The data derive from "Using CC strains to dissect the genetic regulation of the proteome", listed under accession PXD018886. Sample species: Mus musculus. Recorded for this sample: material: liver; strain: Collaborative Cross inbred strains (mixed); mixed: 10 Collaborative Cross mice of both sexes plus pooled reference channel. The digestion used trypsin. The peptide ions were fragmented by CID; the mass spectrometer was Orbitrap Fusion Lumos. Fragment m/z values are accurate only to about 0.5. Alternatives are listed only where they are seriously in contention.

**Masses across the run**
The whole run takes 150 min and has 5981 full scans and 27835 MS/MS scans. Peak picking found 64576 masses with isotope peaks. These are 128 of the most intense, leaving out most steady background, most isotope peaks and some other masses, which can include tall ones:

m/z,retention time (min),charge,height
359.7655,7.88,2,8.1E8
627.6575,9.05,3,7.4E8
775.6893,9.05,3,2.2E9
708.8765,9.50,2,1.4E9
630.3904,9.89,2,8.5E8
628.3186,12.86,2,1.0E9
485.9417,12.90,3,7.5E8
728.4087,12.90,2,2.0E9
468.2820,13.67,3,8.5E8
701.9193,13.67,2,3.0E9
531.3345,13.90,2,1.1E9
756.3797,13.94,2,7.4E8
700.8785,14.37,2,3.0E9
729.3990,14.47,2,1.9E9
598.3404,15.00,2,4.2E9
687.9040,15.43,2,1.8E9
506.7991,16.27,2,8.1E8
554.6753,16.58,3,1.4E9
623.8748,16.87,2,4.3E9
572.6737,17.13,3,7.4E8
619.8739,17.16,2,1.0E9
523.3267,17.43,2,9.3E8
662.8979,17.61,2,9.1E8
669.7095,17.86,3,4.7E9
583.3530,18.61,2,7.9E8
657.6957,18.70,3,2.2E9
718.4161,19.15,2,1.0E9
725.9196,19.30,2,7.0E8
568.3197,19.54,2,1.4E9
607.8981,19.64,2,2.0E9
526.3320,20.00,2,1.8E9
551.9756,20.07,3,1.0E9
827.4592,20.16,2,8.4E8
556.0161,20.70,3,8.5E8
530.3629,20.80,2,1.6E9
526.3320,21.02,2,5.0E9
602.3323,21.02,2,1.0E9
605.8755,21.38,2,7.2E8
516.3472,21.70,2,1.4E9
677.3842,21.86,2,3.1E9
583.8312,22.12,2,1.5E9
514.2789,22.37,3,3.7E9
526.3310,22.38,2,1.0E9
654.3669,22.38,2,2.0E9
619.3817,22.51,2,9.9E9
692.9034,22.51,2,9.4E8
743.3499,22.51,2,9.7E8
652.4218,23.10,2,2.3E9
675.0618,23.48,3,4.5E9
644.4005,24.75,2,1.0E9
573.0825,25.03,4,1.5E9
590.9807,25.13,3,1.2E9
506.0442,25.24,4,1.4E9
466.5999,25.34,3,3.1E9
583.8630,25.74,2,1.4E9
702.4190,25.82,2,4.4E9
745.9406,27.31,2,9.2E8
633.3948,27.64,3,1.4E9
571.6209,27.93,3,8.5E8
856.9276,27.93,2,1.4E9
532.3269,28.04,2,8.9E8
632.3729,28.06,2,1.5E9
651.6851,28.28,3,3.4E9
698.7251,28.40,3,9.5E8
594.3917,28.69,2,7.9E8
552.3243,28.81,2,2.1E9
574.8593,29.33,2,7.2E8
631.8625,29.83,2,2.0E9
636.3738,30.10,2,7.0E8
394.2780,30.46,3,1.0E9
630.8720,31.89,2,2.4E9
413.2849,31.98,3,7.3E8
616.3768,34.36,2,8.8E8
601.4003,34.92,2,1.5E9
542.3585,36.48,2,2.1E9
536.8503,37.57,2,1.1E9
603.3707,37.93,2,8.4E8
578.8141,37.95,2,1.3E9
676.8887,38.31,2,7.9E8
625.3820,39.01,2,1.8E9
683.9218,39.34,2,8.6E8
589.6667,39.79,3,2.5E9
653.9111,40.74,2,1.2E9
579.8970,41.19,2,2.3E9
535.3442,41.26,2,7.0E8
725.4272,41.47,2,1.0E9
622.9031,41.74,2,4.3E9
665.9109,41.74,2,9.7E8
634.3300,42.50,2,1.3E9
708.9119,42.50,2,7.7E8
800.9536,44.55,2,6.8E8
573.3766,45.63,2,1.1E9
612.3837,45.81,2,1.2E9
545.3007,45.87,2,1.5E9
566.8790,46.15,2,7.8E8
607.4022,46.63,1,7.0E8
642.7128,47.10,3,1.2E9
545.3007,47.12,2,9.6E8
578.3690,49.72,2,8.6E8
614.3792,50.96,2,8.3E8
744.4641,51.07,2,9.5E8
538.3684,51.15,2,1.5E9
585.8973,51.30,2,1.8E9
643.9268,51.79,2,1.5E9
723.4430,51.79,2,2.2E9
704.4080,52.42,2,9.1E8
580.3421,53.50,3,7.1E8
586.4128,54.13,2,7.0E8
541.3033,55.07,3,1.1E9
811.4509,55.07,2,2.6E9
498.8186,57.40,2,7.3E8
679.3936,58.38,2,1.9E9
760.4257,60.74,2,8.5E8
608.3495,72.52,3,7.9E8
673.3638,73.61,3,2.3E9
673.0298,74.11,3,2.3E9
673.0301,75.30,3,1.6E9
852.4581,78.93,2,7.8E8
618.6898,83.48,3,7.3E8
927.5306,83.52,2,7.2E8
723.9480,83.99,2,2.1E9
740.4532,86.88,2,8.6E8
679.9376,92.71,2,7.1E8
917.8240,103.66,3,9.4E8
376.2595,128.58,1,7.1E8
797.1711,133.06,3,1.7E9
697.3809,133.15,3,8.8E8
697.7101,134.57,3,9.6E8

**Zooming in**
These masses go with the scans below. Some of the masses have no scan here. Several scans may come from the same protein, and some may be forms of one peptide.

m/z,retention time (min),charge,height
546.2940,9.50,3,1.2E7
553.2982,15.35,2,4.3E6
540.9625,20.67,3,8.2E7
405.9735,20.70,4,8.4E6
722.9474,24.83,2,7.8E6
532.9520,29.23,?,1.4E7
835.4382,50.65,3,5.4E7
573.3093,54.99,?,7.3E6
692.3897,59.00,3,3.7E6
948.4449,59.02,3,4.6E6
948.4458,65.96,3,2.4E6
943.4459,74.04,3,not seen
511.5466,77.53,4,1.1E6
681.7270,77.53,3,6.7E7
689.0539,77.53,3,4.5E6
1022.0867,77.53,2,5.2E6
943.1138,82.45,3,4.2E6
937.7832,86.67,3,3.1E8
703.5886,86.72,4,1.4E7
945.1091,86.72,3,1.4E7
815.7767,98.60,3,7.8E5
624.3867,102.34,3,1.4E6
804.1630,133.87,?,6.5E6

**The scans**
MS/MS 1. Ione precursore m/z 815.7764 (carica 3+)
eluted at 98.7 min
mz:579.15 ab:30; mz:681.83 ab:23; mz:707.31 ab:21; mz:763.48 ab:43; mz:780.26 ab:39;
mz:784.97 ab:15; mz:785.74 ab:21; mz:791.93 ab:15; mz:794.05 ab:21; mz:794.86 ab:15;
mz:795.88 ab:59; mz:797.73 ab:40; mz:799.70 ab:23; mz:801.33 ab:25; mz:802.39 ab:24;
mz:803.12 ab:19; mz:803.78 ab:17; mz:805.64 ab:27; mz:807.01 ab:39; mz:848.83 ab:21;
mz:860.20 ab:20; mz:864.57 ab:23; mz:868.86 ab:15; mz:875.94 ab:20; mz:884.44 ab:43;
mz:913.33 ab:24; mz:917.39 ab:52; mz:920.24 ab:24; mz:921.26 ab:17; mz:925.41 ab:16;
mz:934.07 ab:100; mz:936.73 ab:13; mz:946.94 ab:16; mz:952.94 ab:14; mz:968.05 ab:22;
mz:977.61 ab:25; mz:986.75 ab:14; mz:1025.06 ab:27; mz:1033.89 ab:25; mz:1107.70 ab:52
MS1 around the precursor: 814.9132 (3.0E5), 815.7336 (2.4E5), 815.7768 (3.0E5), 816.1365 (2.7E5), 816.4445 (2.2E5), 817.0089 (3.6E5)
Sequence: [TMT6plex]-HLEVQVLADQYGNAVSLFGR
Est. probability: 0.99
Interpreted peaks:
ion	m/z
b15²⁺	934.07
b18²⁺	1107.70
b11²⁺	763.48
b14²⁺	884.44
y5	579.15
y15²⁺	805.64
b16²⁺	977.61
b10²⁺	681.83
b13²⁺	848.83
b12²⁺	791.93

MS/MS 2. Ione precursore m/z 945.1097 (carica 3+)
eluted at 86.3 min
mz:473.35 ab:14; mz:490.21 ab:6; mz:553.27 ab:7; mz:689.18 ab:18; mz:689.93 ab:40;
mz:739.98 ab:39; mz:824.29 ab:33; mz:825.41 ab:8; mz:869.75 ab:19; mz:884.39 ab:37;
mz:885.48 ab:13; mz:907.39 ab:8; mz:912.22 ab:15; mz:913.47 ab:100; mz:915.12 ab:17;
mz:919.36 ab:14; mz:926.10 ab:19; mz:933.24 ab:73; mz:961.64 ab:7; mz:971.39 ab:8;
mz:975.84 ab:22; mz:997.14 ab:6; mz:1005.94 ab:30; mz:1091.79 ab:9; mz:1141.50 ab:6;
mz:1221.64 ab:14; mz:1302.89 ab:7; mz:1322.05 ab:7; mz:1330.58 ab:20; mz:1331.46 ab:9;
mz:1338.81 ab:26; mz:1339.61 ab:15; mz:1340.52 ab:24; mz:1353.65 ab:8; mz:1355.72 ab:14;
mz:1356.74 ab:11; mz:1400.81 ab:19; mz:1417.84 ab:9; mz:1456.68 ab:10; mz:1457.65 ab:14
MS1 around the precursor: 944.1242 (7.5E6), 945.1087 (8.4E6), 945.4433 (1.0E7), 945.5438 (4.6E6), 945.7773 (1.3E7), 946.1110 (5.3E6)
Sequence: [TMT6plex]-YC[Carbamidomethyl]VGDEVSMADVC[Carbamidomethyl]LVPQVANAER + a sodium ion in place of a proton (+21.982 Da) (site open)
Est. probability: 0.40
Interpreted peaks:
ion	m/z
b11²⁺	739.98
y8	884.39
b5	824.29
y18²⁺	1005.94
b15²⁺	975.84
b22²⁺	1330.58
b14²⁺	926.10
b13²⁺	869.75
y12	1355.72
y8 13C	885.48
y12 13C	1356.74
y20²⁺	1091.79
b5 13C	825.41
b2	553.27
y21²⁺	1141.50

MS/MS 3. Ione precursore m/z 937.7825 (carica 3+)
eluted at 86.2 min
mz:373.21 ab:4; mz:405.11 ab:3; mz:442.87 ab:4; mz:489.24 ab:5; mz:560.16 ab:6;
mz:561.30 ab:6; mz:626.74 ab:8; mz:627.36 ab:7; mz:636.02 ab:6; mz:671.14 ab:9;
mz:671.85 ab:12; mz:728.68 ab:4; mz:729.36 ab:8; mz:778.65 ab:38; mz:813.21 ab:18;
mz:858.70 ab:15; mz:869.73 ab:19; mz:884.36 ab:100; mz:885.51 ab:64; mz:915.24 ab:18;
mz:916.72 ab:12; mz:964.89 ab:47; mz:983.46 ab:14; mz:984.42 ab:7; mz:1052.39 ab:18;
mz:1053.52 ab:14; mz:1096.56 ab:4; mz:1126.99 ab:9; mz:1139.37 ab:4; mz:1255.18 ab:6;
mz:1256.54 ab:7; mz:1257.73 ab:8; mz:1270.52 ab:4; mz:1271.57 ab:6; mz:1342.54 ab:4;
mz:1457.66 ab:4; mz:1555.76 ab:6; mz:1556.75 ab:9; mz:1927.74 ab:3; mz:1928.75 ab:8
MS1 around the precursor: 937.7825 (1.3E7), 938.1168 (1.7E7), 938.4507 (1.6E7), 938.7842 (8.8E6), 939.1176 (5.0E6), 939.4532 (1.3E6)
Sequence: [TMT6plex]-YC[Carbamidomethyl]VGDEVSMADVC[Carbamidomethyl]LVPQVANAER
Est. probability: 0.90
Interpreted peaks:
ion	m/z
y8	884.36
y8 13C	885.51
b15²⁺	964.89
b12²⁺	778.65
b14²⁺	915.24
b7	1052.39
b13²⁺	858.70
b7 13C	1053.52
y9	983.46
b10²⁺	671.14
b18²⁺	1126.99
y9 13C	984.42
y11	1256.54
y5	560.16
b12	1555.76
y4	489.24
b9	1270.52
b11²⁺	728.68
y8²⁺	442.87
y10	1096.56
b8	1139.37
b15	1927.74

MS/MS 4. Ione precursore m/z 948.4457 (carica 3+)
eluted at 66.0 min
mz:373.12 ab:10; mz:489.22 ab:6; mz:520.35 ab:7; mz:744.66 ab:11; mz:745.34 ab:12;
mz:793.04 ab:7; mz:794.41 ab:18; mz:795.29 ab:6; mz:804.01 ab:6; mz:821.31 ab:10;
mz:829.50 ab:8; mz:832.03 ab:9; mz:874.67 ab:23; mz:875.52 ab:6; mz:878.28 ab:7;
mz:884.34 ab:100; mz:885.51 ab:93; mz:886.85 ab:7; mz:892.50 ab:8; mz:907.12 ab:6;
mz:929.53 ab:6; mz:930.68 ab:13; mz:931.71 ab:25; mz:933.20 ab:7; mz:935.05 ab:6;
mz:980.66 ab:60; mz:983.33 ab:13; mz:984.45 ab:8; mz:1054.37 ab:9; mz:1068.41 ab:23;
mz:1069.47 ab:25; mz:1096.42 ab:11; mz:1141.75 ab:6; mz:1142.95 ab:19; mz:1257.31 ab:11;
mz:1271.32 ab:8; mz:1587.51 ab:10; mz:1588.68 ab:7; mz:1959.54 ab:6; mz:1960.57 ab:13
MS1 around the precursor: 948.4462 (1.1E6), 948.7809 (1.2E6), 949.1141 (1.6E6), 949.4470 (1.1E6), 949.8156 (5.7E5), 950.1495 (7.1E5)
Sequence: [TMT6plex]-YC[Carbamidomethyl]VGDEVSM[Dioxidation]ADVC[Carbamidomethyl]LVPQVANAER
Est. probability: 0.35
Interpreted peaks:
ion	m/z
y8	884.34
b15²⁺	980.66
b13²⁺	874.67
y19²⁺	1068.41
b18²⁺	1142.95
b12²⁺	794.41
b14²⁺	930.68
y9	983.33
b11²⁺	744.66
y10 or y20²⁺	1096.42
b12	1587.51
y9 13C	984.45
b12 13C	1588.68
y4	489.22
b15	1959.54

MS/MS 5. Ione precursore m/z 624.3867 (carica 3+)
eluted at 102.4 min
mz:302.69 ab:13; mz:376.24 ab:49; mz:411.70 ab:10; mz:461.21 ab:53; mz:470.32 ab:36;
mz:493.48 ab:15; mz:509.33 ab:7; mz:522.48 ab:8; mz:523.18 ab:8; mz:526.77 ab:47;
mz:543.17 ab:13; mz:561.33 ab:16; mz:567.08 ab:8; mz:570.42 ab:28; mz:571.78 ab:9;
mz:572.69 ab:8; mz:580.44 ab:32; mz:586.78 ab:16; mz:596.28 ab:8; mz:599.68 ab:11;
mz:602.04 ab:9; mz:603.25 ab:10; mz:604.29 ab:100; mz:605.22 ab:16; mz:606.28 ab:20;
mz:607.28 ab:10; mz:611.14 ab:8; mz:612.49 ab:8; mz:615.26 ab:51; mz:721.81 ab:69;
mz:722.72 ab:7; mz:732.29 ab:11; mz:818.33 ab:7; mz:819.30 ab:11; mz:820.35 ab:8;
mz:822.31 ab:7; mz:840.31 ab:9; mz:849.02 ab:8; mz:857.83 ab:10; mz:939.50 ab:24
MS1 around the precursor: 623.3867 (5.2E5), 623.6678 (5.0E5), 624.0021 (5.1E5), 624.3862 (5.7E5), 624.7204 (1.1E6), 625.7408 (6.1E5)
Sequence: [TMT6plex]-ITVPLSVISQPMK[TMT6plex]
Est. probability: 0.99
Interpreted peaks:
ion	m/z
y3	604.29
b7-H2O²⁺	461.21
y1	376.24
b8²⁺	526.77
b7²⁺	470.32
b9²⁺	570.42
b7	939.50
y3 13C	605.22
b9-H2O²⁺	561.33
b3	543.17
y3²⁺	302.69
y5	819.30
y4	732.29
b6-H2O²⁺	411.70
b6	840.31

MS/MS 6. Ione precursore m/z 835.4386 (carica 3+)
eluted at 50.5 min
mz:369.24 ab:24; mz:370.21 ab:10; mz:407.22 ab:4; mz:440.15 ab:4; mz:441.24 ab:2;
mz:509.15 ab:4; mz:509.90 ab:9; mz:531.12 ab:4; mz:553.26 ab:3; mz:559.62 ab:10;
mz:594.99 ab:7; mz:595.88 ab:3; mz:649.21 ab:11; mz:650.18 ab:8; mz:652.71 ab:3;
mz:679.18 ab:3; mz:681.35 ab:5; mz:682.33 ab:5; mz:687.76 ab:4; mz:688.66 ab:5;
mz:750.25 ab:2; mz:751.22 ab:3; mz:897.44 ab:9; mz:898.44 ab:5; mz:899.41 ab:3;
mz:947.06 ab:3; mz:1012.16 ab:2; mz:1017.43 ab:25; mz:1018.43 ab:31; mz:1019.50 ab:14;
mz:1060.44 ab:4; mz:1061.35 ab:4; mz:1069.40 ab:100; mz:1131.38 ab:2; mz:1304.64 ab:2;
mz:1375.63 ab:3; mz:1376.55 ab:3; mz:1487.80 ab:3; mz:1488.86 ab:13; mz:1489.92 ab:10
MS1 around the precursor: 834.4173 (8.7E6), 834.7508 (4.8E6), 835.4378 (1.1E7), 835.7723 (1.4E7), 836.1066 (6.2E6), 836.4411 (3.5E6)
Sequence: [TMT6plex]-PIIQSEYGADAIPGIHEDPPR
Est. probability: 0.90
Interpreted peaks:
ion	m/z
y9	1017.43
y3	369.24
b6	897.44
b4	681.35
b6 13C	898.44
y9²⁺	509.15
b2	440.15
b7	1060.44
b11²⁺	687.76
b3	553.26
b12	1487.80
y6	750.25

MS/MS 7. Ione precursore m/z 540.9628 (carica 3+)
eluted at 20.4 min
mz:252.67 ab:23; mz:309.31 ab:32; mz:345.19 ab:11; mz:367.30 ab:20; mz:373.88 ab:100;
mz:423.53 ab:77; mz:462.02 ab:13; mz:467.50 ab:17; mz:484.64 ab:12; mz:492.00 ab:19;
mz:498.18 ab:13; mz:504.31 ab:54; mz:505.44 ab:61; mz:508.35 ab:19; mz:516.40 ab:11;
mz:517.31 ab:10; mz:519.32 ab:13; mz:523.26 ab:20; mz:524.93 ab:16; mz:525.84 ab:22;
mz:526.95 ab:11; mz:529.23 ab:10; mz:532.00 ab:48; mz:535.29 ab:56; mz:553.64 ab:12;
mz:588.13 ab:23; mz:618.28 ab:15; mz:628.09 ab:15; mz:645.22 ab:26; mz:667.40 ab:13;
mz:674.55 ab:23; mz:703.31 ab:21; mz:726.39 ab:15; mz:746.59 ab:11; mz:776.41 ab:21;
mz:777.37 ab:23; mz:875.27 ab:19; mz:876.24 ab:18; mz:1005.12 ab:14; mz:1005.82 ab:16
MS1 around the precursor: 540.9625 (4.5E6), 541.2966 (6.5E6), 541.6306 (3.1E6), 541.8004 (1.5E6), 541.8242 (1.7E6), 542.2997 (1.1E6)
Sequence: [TMT6plex]-HHLEVMEELVR
Est. probability: 0.99
Interpreted peaks:
ion	m/z
b4²⁺	373.88
b5²⁺	423.53
prec-H2O³⁺	535.29
b2	504.31
b3²⁺	309.31
y5	645.22
b9²⁺	674.55
b2²⁺	252.67
y6	776.41
b1	367.30
b8²⁺	618.28
y10²⁺	628.09
b7²⁺	553.64
b4	746.59
y4	516.40

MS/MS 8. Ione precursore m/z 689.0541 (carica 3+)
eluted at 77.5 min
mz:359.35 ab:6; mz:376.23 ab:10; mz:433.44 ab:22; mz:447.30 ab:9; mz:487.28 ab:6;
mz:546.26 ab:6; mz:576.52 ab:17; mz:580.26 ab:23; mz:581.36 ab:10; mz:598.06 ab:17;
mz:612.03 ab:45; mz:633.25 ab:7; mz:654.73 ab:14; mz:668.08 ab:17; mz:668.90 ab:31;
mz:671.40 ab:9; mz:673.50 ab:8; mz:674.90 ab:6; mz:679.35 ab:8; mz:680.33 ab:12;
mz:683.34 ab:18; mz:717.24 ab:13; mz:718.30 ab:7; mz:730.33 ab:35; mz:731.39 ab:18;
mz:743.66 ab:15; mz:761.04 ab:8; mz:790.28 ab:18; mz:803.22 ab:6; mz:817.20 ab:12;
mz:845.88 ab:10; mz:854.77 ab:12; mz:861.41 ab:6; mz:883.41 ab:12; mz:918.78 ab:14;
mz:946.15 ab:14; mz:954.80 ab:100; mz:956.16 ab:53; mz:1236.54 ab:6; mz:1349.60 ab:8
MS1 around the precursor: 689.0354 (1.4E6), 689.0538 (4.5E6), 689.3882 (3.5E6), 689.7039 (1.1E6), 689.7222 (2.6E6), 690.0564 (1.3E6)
Sequence: no confident match

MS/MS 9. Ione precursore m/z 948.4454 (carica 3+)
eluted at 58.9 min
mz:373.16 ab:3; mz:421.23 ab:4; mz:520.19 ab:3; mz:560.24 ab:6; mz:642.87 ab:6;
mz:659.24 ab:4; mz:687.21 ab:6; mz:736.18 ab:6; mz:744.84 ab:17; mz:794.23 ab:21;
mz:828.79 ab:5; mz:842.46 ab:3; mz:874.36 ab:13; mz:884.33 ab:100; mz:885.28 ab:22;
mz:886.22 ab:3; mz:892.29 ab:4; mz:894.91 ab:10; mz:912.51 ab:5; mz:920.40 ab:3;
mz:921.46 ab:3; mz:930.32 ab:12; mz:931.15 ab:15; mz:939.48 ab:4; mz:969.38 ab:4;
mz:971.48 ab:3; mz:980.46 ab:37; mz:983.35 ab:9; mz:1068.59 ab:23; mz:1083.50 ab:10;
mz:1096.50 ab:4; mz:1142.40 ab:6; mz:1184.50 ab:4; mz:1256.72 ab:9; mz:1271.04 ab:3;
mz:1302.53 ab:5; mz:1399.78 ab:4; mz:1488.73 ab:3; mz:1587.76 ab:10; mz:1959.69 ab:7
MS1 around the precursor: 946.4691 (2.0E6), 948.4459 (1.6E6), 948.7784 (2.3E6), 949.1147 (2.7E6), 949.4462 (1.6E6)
Sequence: [TMT6plex]-YC[Carbamidomethyl]VGDEVSM[Dioxidation]ADVC[Carbamidomethyl]LVPQVANAER
Est. probability: 0.30
Interpreted peaks:
ion	m/z
y8	884.33
b15²⁺	980.46
y8 13C	885.28
b12²⁺	794.23
b11²⁺	744.84
b14²⁺	931.15
b13²⁺	874.36
b12	1587.76
y9	983.35
y11	1256.72
b15	1959.69
y5	560.24
b18²⁺	1142.40
b9	1302.53
y6	659.24
b11	1488.73
b21²⁺	1271.04
b15-H2O²⁺	971.48

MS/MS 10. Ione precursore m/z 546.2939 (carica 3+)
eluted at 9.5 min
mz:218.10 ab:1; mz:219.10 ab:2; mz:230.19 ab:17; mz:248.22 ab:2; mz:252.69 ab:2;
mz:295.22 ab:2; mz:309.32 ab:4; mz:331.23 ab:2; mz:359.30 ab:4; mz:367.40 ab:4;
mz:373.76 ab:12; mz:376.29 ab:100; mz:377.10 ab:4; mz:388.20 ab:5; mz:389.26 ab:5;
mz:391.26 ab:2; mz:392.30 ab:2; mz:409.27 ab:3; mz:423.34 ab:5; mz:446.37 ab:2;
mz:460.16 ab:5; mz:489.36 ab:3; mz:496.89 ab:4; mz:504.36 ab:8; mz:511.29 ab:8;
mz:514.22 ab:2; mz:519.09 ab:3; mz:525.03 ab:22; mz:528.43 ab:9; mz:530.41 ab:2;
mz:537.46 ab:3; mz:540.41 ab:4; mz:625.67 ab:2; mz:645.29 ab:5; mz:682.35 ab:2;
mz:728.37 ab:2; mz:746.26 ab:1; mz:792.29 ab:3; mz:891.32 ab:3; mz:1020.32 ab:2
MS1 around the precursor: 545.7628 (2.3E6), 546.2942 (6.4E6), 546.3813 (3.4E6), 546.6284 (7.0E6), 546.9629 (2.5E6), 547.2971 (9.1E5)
Against scan 7, the neutral mass is about 15.99 Da heavier. Recurring here: scan 7's b2, b2²⁺, b3²⁺, b4²⁺, b5²⁺ and y5. Moved by the same mass, divided by the ion's charge: scan 7's b9²⁺ to 682.35, y6 to 792.29.
Sequence: [TMT6plex]-HHLEVM[Oxidation]EELVR
Est. probability: 0.99
Interpreted peaks:
ion	m/z
b4²⁺	373.76
b2	504.36
b5²⁺	423.34
y5	645.29
b3²⁺	309.32
b6²⁺	496.89
prec-H2O³⁺	540.41
y7	891.32
y6	792.29
b9²⁺	682.35
y7²⁺	446.37
b2²⁺	252.69
b8²⁺	625.67

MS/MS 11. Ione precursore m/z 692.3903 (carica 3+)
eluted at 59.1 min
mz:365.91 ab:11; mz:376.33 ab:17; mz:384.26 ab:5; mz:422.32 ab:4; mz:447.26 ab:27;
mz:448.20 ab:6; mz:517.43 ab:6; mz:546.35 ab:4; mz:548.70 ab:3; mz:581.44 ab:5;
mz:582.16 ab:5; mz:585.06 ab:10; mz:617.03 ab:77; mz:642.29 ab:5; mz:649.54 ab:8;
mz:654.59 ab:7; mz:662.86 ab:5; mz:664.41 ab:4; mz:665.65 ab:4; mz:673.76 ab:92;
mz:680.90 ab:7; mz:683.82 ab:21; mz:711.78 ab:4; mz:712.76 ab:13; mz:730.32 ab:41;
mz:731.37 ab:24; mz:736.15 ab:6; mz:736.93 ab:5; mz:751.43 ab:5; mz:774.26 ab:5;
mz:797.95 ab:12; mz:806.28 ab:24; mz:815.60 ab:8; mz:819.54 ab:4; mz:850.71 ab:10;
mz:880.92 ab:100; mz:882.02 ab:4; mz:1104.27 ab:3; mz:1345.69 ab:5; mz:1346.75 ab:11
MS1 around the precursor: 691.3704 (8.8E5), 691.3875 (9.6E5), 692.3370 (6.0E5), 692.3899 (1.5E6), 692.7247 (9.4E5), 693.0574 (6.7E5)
Sequence: [TMT6plex]-AGEQSW[Dioxidation]IQALPSVAK[TMT6plex]
Est. probability: 0.35
Interpreted peaks:
ion	m/z
b10²⁺	673.76
b9²⁺	617.03
y5	730.32
y2	447.26
b13-H2O²⁺ or b13-NH3²⁺	806.28
y5 13C	731.37
y1	376.33
b11-H2O²⁺	712.76
y5²⁺	365.91
b14²⁺ or y13-H2O²⁺	850.71
y2 13C	448.20
b7²⁺	517.43
b8²⁺	581.44
b10	1345.69
b10-H2O²⁺	664.41
y3	546.35
y6²⁺	422.32

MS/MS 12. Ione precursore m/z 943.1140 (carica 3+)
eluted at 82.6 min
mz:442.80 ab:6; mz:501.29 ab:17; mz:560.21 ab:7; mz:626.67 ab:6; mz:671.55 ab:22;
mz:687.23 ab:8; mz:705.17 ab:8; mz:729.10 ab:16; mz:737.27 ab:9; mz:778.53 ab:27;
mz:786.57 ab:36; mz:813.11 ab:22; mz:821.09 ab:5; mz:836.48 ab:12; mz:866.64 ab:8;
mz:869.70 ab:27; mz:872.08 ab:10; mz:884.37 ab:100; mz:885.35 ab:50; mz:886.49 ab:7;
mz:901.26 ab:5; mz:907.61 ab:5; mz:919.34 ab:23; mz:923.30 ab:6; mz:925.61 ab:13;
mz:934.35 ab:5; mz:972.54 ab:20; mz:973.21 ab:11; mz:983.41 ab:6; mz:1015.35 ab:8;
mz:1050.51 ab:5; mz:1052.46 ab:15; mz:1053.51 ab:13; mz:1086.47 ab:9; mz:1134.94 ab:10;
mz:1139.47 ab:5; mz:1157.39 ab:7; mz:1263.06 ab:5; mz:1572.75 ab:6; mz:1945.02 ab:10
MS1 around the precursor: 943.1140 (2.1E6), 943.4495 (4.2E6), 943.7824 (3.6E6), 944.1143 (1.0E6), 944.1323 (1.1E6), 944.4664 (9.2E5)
Against scan 3, the neutral mass is about 15.99 Da heavier. Shared peaks include scan 3's b7, b8, y5, y8, y8²⁺ and y9. Moved by the same mass, divided by the ion's charge: that scan's b12²⁺ to 786.57, b14²⁺ to 923.30, b15²⁺ to 972.54, b18²⁺ to 1134.94.
Sequence: [TMT6plex]-YC[Carbamidomethyl]VGDEVSM[Oxidation]ADVC[Carbamidomethyl]LVPQVANAER
Est. probability: 0.60
Interpreted peaks:
ion	m/z
y8	884.37
y8 13C	885.35
b12²⁺	786.57
b15²⁺	972.54
b7	1052.46
b7 13C	1053.51
b18²⁺	1134.94
b11²⁺	737.27
y5	560.21
y8²⁺	442.80
b14²⁺	923.30
y9	983.41
b21²⁺	1263.06
b8	1139.47

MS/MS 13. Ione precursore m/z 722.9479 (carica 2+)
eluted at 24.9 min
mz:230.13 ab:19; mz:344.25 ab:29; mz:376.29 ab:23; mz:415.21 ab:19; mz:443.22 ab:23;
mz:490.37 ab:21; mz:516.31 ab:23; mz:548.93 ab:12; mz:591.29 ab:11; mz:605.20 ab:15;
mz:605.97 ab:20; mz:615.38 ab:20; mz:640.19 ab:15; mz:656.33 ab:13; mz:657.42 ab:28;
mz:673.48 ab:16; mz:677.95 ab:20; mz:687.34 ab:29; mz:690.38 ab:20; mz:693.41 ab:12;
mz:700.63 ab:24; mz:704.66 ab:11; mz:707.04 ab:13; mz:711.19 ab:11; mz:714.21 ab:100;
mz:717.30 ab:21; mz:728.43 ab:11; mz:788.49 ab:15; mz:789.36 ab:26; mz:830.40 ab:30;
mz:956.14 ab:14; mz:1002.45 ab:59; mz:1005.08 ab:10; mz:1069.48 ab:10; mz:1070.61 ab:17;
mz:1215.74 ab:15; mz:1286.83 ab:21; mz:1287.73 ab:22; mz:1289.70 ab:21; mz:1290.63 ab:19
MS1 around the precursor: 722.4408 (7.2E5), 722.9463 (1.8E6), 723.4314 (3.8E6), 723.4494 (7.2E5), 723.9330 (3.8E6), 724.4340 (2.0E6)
Sequence: [TMT6plex]-TANVLGAVNK[TMT6plex]
Est. probability: 0.99
Interpreted peaks:
ion	m/z
prec-H2O²⁺	714.21
y6	830.40
y1	376.29
b3	516.31
y2	490.37
b4	615.38
b5	728.43
b9	1069.48

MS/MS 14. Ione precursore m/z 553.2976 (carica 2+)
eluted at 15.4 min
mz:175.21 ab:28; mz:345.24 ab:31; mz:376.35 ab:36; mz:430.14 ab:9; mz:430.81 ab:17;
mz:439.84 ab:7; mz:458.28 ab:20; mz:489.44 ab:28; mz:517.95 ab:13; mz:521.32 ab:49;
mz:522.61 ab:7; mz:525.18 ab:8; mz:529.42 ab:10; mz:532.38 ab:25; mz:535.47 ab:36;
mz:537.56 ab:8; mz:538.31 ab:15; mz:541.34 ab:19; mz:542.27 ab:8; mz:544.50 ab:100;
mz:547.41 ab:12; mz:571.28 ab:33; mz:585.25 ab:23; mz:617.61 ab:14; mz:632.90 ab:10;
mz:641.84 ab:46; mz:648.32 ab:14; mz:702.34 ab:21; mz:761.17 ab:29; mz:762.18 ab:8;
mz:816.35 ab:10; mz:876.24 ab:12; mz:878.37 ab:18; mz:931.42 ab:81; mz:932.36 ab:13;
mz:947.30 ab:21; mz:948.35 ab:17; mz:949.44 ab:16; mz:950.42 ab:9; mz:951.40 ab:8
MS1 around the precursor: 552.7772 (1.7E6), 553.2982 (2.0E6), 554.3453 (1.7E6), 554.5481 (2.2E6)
Sequence: [TMT6plex]-DLLMNDR
Est. probability: 0.99
Interpreted peaks:
ion	m/z
prec-H2O²⁺	544.50
b6	931.42
y4	535.47
b3	571.28
b1	345.24
y6	761.17
y1	175.21
b4	702.34
b2	458.28
y5	648.32
b6 13C	932.36
b5	816.35
a2	430.14
y6 13C	762.18

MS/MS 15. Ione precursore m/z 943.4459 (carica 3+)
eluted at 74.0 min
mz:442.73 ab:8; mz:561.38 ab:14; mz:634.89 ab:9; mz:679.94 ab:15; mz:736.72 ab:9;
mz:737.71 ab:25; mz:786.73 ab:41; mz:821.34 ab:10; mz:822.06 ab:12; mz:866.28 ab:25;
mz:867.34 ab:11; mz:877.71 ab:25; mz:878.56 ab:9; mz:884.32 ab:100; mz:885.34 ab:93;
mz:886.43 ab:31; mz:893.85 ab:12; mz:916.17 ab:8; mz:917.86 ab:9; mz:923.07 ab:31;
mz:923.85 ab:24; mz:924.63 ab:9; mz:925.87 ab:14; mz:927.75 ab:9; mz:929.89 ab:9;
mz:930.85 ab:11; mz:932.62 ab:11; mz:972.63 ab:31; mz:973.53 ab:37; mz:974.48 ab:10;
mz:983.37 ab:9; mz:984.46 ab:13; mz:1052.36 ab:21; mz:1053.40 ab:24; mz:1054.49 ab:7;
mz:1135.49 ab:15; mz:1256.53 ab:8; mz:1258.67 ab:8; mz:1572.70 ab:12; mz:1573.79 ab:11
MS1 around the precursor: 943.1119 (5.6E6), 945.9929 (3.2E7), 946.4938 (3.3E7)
Sequence: [TMT6plex]-YC[Carbamidomethyl]VGDEVSM[Oxidation]ADVC[Carbamidomethyl]LVPQVANAER as its M+1 isotope
Est. probability: 0.60
Interpreted peaks:
ion	m/z
y8	884.32
b12²⁺	786.73
b15²⁺	972.63
b14²⁺	923.07
b13²⁺	866.28
b7	1052.36
y9	983.37
b11²⁺	736.72
y8²⁺	442.73
y11	1256.53

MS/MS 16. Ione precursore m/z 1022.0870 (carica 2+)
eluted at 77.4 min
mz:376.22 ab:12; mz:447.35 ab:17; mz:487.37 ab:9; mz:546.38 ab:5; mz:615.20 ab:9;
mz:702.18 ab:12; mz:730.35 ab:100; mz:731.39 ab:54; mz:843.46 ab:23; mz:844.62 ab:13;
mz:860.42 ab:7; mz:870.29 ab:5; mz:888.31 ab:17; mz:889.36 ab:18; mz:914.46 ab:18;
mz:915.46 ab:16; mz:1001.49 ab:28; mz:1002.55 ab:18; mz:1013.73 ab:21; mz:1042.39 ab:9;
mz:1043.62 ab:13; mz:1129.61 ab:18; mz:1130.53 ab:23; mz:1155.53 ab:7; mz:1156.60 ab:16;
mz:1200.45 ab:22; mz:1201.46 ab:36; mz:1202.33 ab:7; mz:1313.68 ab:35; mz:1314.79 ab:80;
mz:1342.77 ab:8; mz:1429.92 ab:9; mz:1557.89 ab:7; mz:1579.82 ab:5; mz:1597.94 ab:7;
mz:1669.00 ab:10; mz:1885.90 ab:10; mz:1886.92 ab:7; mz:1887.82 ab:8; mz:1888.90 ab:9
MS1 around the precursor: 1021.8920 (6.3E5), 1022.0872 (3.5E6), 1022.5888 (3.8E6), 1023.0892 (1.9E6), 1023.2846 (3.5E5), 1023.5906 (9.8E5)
Sequence: [TMT6plex]-AGEQSWIQALPSVAK[TMT6plex]
Est. probability: 0.99
Interpreted peaks:
ion	m/z
y5	730.35
y5 13C	731.39
b10	1313.68
b7	1001.49
y6	843.46
b9	1200.45
b7 13C	1002.55
b8	1129.61
y7	914.46
y2	447.35
b6	888.31
y6 13C	844.62
y1	376.22
b5	702.18
b4	615.20
b3	487.37
y8	1042.39
a6	860.42
y9	1155.53
y3	546.38
b6-H2O	870.29
b13-NH3	1579.82

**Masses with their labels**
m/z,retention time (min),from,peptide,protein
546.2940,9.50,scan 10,[TMT6plex]-HHLEVM[Oxidation]EELVR,Gusb
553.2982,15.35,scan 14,[TMT6plex]-DLLMNDR,Pds5b (or a close relative)
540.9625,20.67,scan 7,[TMT6plex]-HHLEVMEELVR,Gusb
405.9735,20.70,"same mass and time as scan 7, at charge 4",[TMT6plex]-HHLEVMEELVR,Gusb
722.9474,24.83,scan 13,[TMT6plex]-TANVLGAVNK[TMT6plex],Pds5b
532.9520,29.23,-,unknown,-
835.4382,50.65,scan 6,[TMT6plex]-PIIQSEYGADAIPGIHEDPPR,Gusb
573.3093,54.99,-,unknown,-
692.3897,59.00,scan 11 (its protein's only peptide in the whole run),[TMT6plex]-AGEQSW[Dioxidation]IQALPSVAK[TMT6plex] (only a guess),"Dglucy, if the peptide is right (rests on one peptide)"
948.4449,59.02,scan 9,[TMT6plex]-YC[Carbamidomethyl]VGDEVSM[Dioxidation]ADVC[Carbamidomethyl]LVPQVANAER (only a guess),"Gstz1, if the peptide is right"
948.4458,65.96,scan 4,[TMT6plex]-YC[Carbamidomethyl]VGDEVSM[Dioxidation]ADVC[Carbamidomethyl]LVPQVANAER (only a guess),"Gstz1, if the peptide is right"
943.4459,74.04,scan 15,[TMT6plex]-YC[Carbamidomethyl]VGDEVSM[Oxidation]ADVC[Carbamidomethyl]LVPQVANAER as its M+1 isotope (uncertain),"Gstz1, if the peptide is right"
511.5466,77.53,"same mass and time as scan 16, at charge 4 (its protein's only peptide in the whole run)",[TMT6plex]-AGEQSWIQALPSVAK[TMT6plex],Dglucy (rests on one peptide)
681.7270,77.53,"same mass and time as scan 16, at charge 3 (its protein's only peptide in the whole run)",[TMT6plex]-AGEQSWIQALPSVAK[TMT6plex],Dglucy (rests on one peptide)
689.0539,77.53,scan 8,unknown,-
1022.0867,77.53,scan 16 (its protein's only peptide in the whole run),[TMT6plex]-AGEQSWIQALPSVAK[TMT6plex],Dglucy (rests on one peptide)
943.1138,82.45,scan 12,[TMT6plex]-YC[Carbamidomethyl]VGDEVSM[Oxidation]ADVC[Carbamidomethyl]LVPQVANAER (uncertain),"Gstz1, if the peptide is right"
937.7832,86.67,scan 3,[TMT6plex]-YC[Carbamidomethyl]VGDEVSMADVC[Carbamidomethyl]LVPQVANAER,Gstz1
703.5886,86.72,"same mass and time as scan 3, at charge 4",[TMT6plex]-YC[Carbamidomethyl]VGDEVSMADVC[Carbamidomethyl]LVPQVANAER,Gstz1
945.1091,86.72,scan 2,[TMT6plex]-YC[Carbamidomethyl]VGDEVSMADVC[Carbamidomethyl]LVPQVANAER + a sodium ion in place of a proton (+21.982 Da) (site open) (only a guess),"Gstz1, if the peptide is right"
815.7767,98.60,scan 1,[TMT6plex]-HLEVQVLADQYGNAVSLFGR,Acacb
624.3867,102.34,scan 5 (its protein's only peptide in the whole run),[TMT6plex]-ITVPLSVISQPMK[TMT6plex],Nfrkb (rests on one peptide)
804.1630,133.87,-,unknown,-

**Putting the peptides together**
- Scans 6, 7 and 10: 2 peptides of Beta-glucuronidase (Gusb, P12265). These scans cover residues 421-431 and 531-551 of its 648 residues.
- Scans 13 and 14: 2 peptides of Sister chromatid cohesion protein PDS5 homolog B (Pds5b, Q4VA53). These scans cover residues 796-802 and 1127-1136 of its 1446 residues. 1 of the peptides could also come from a close relative.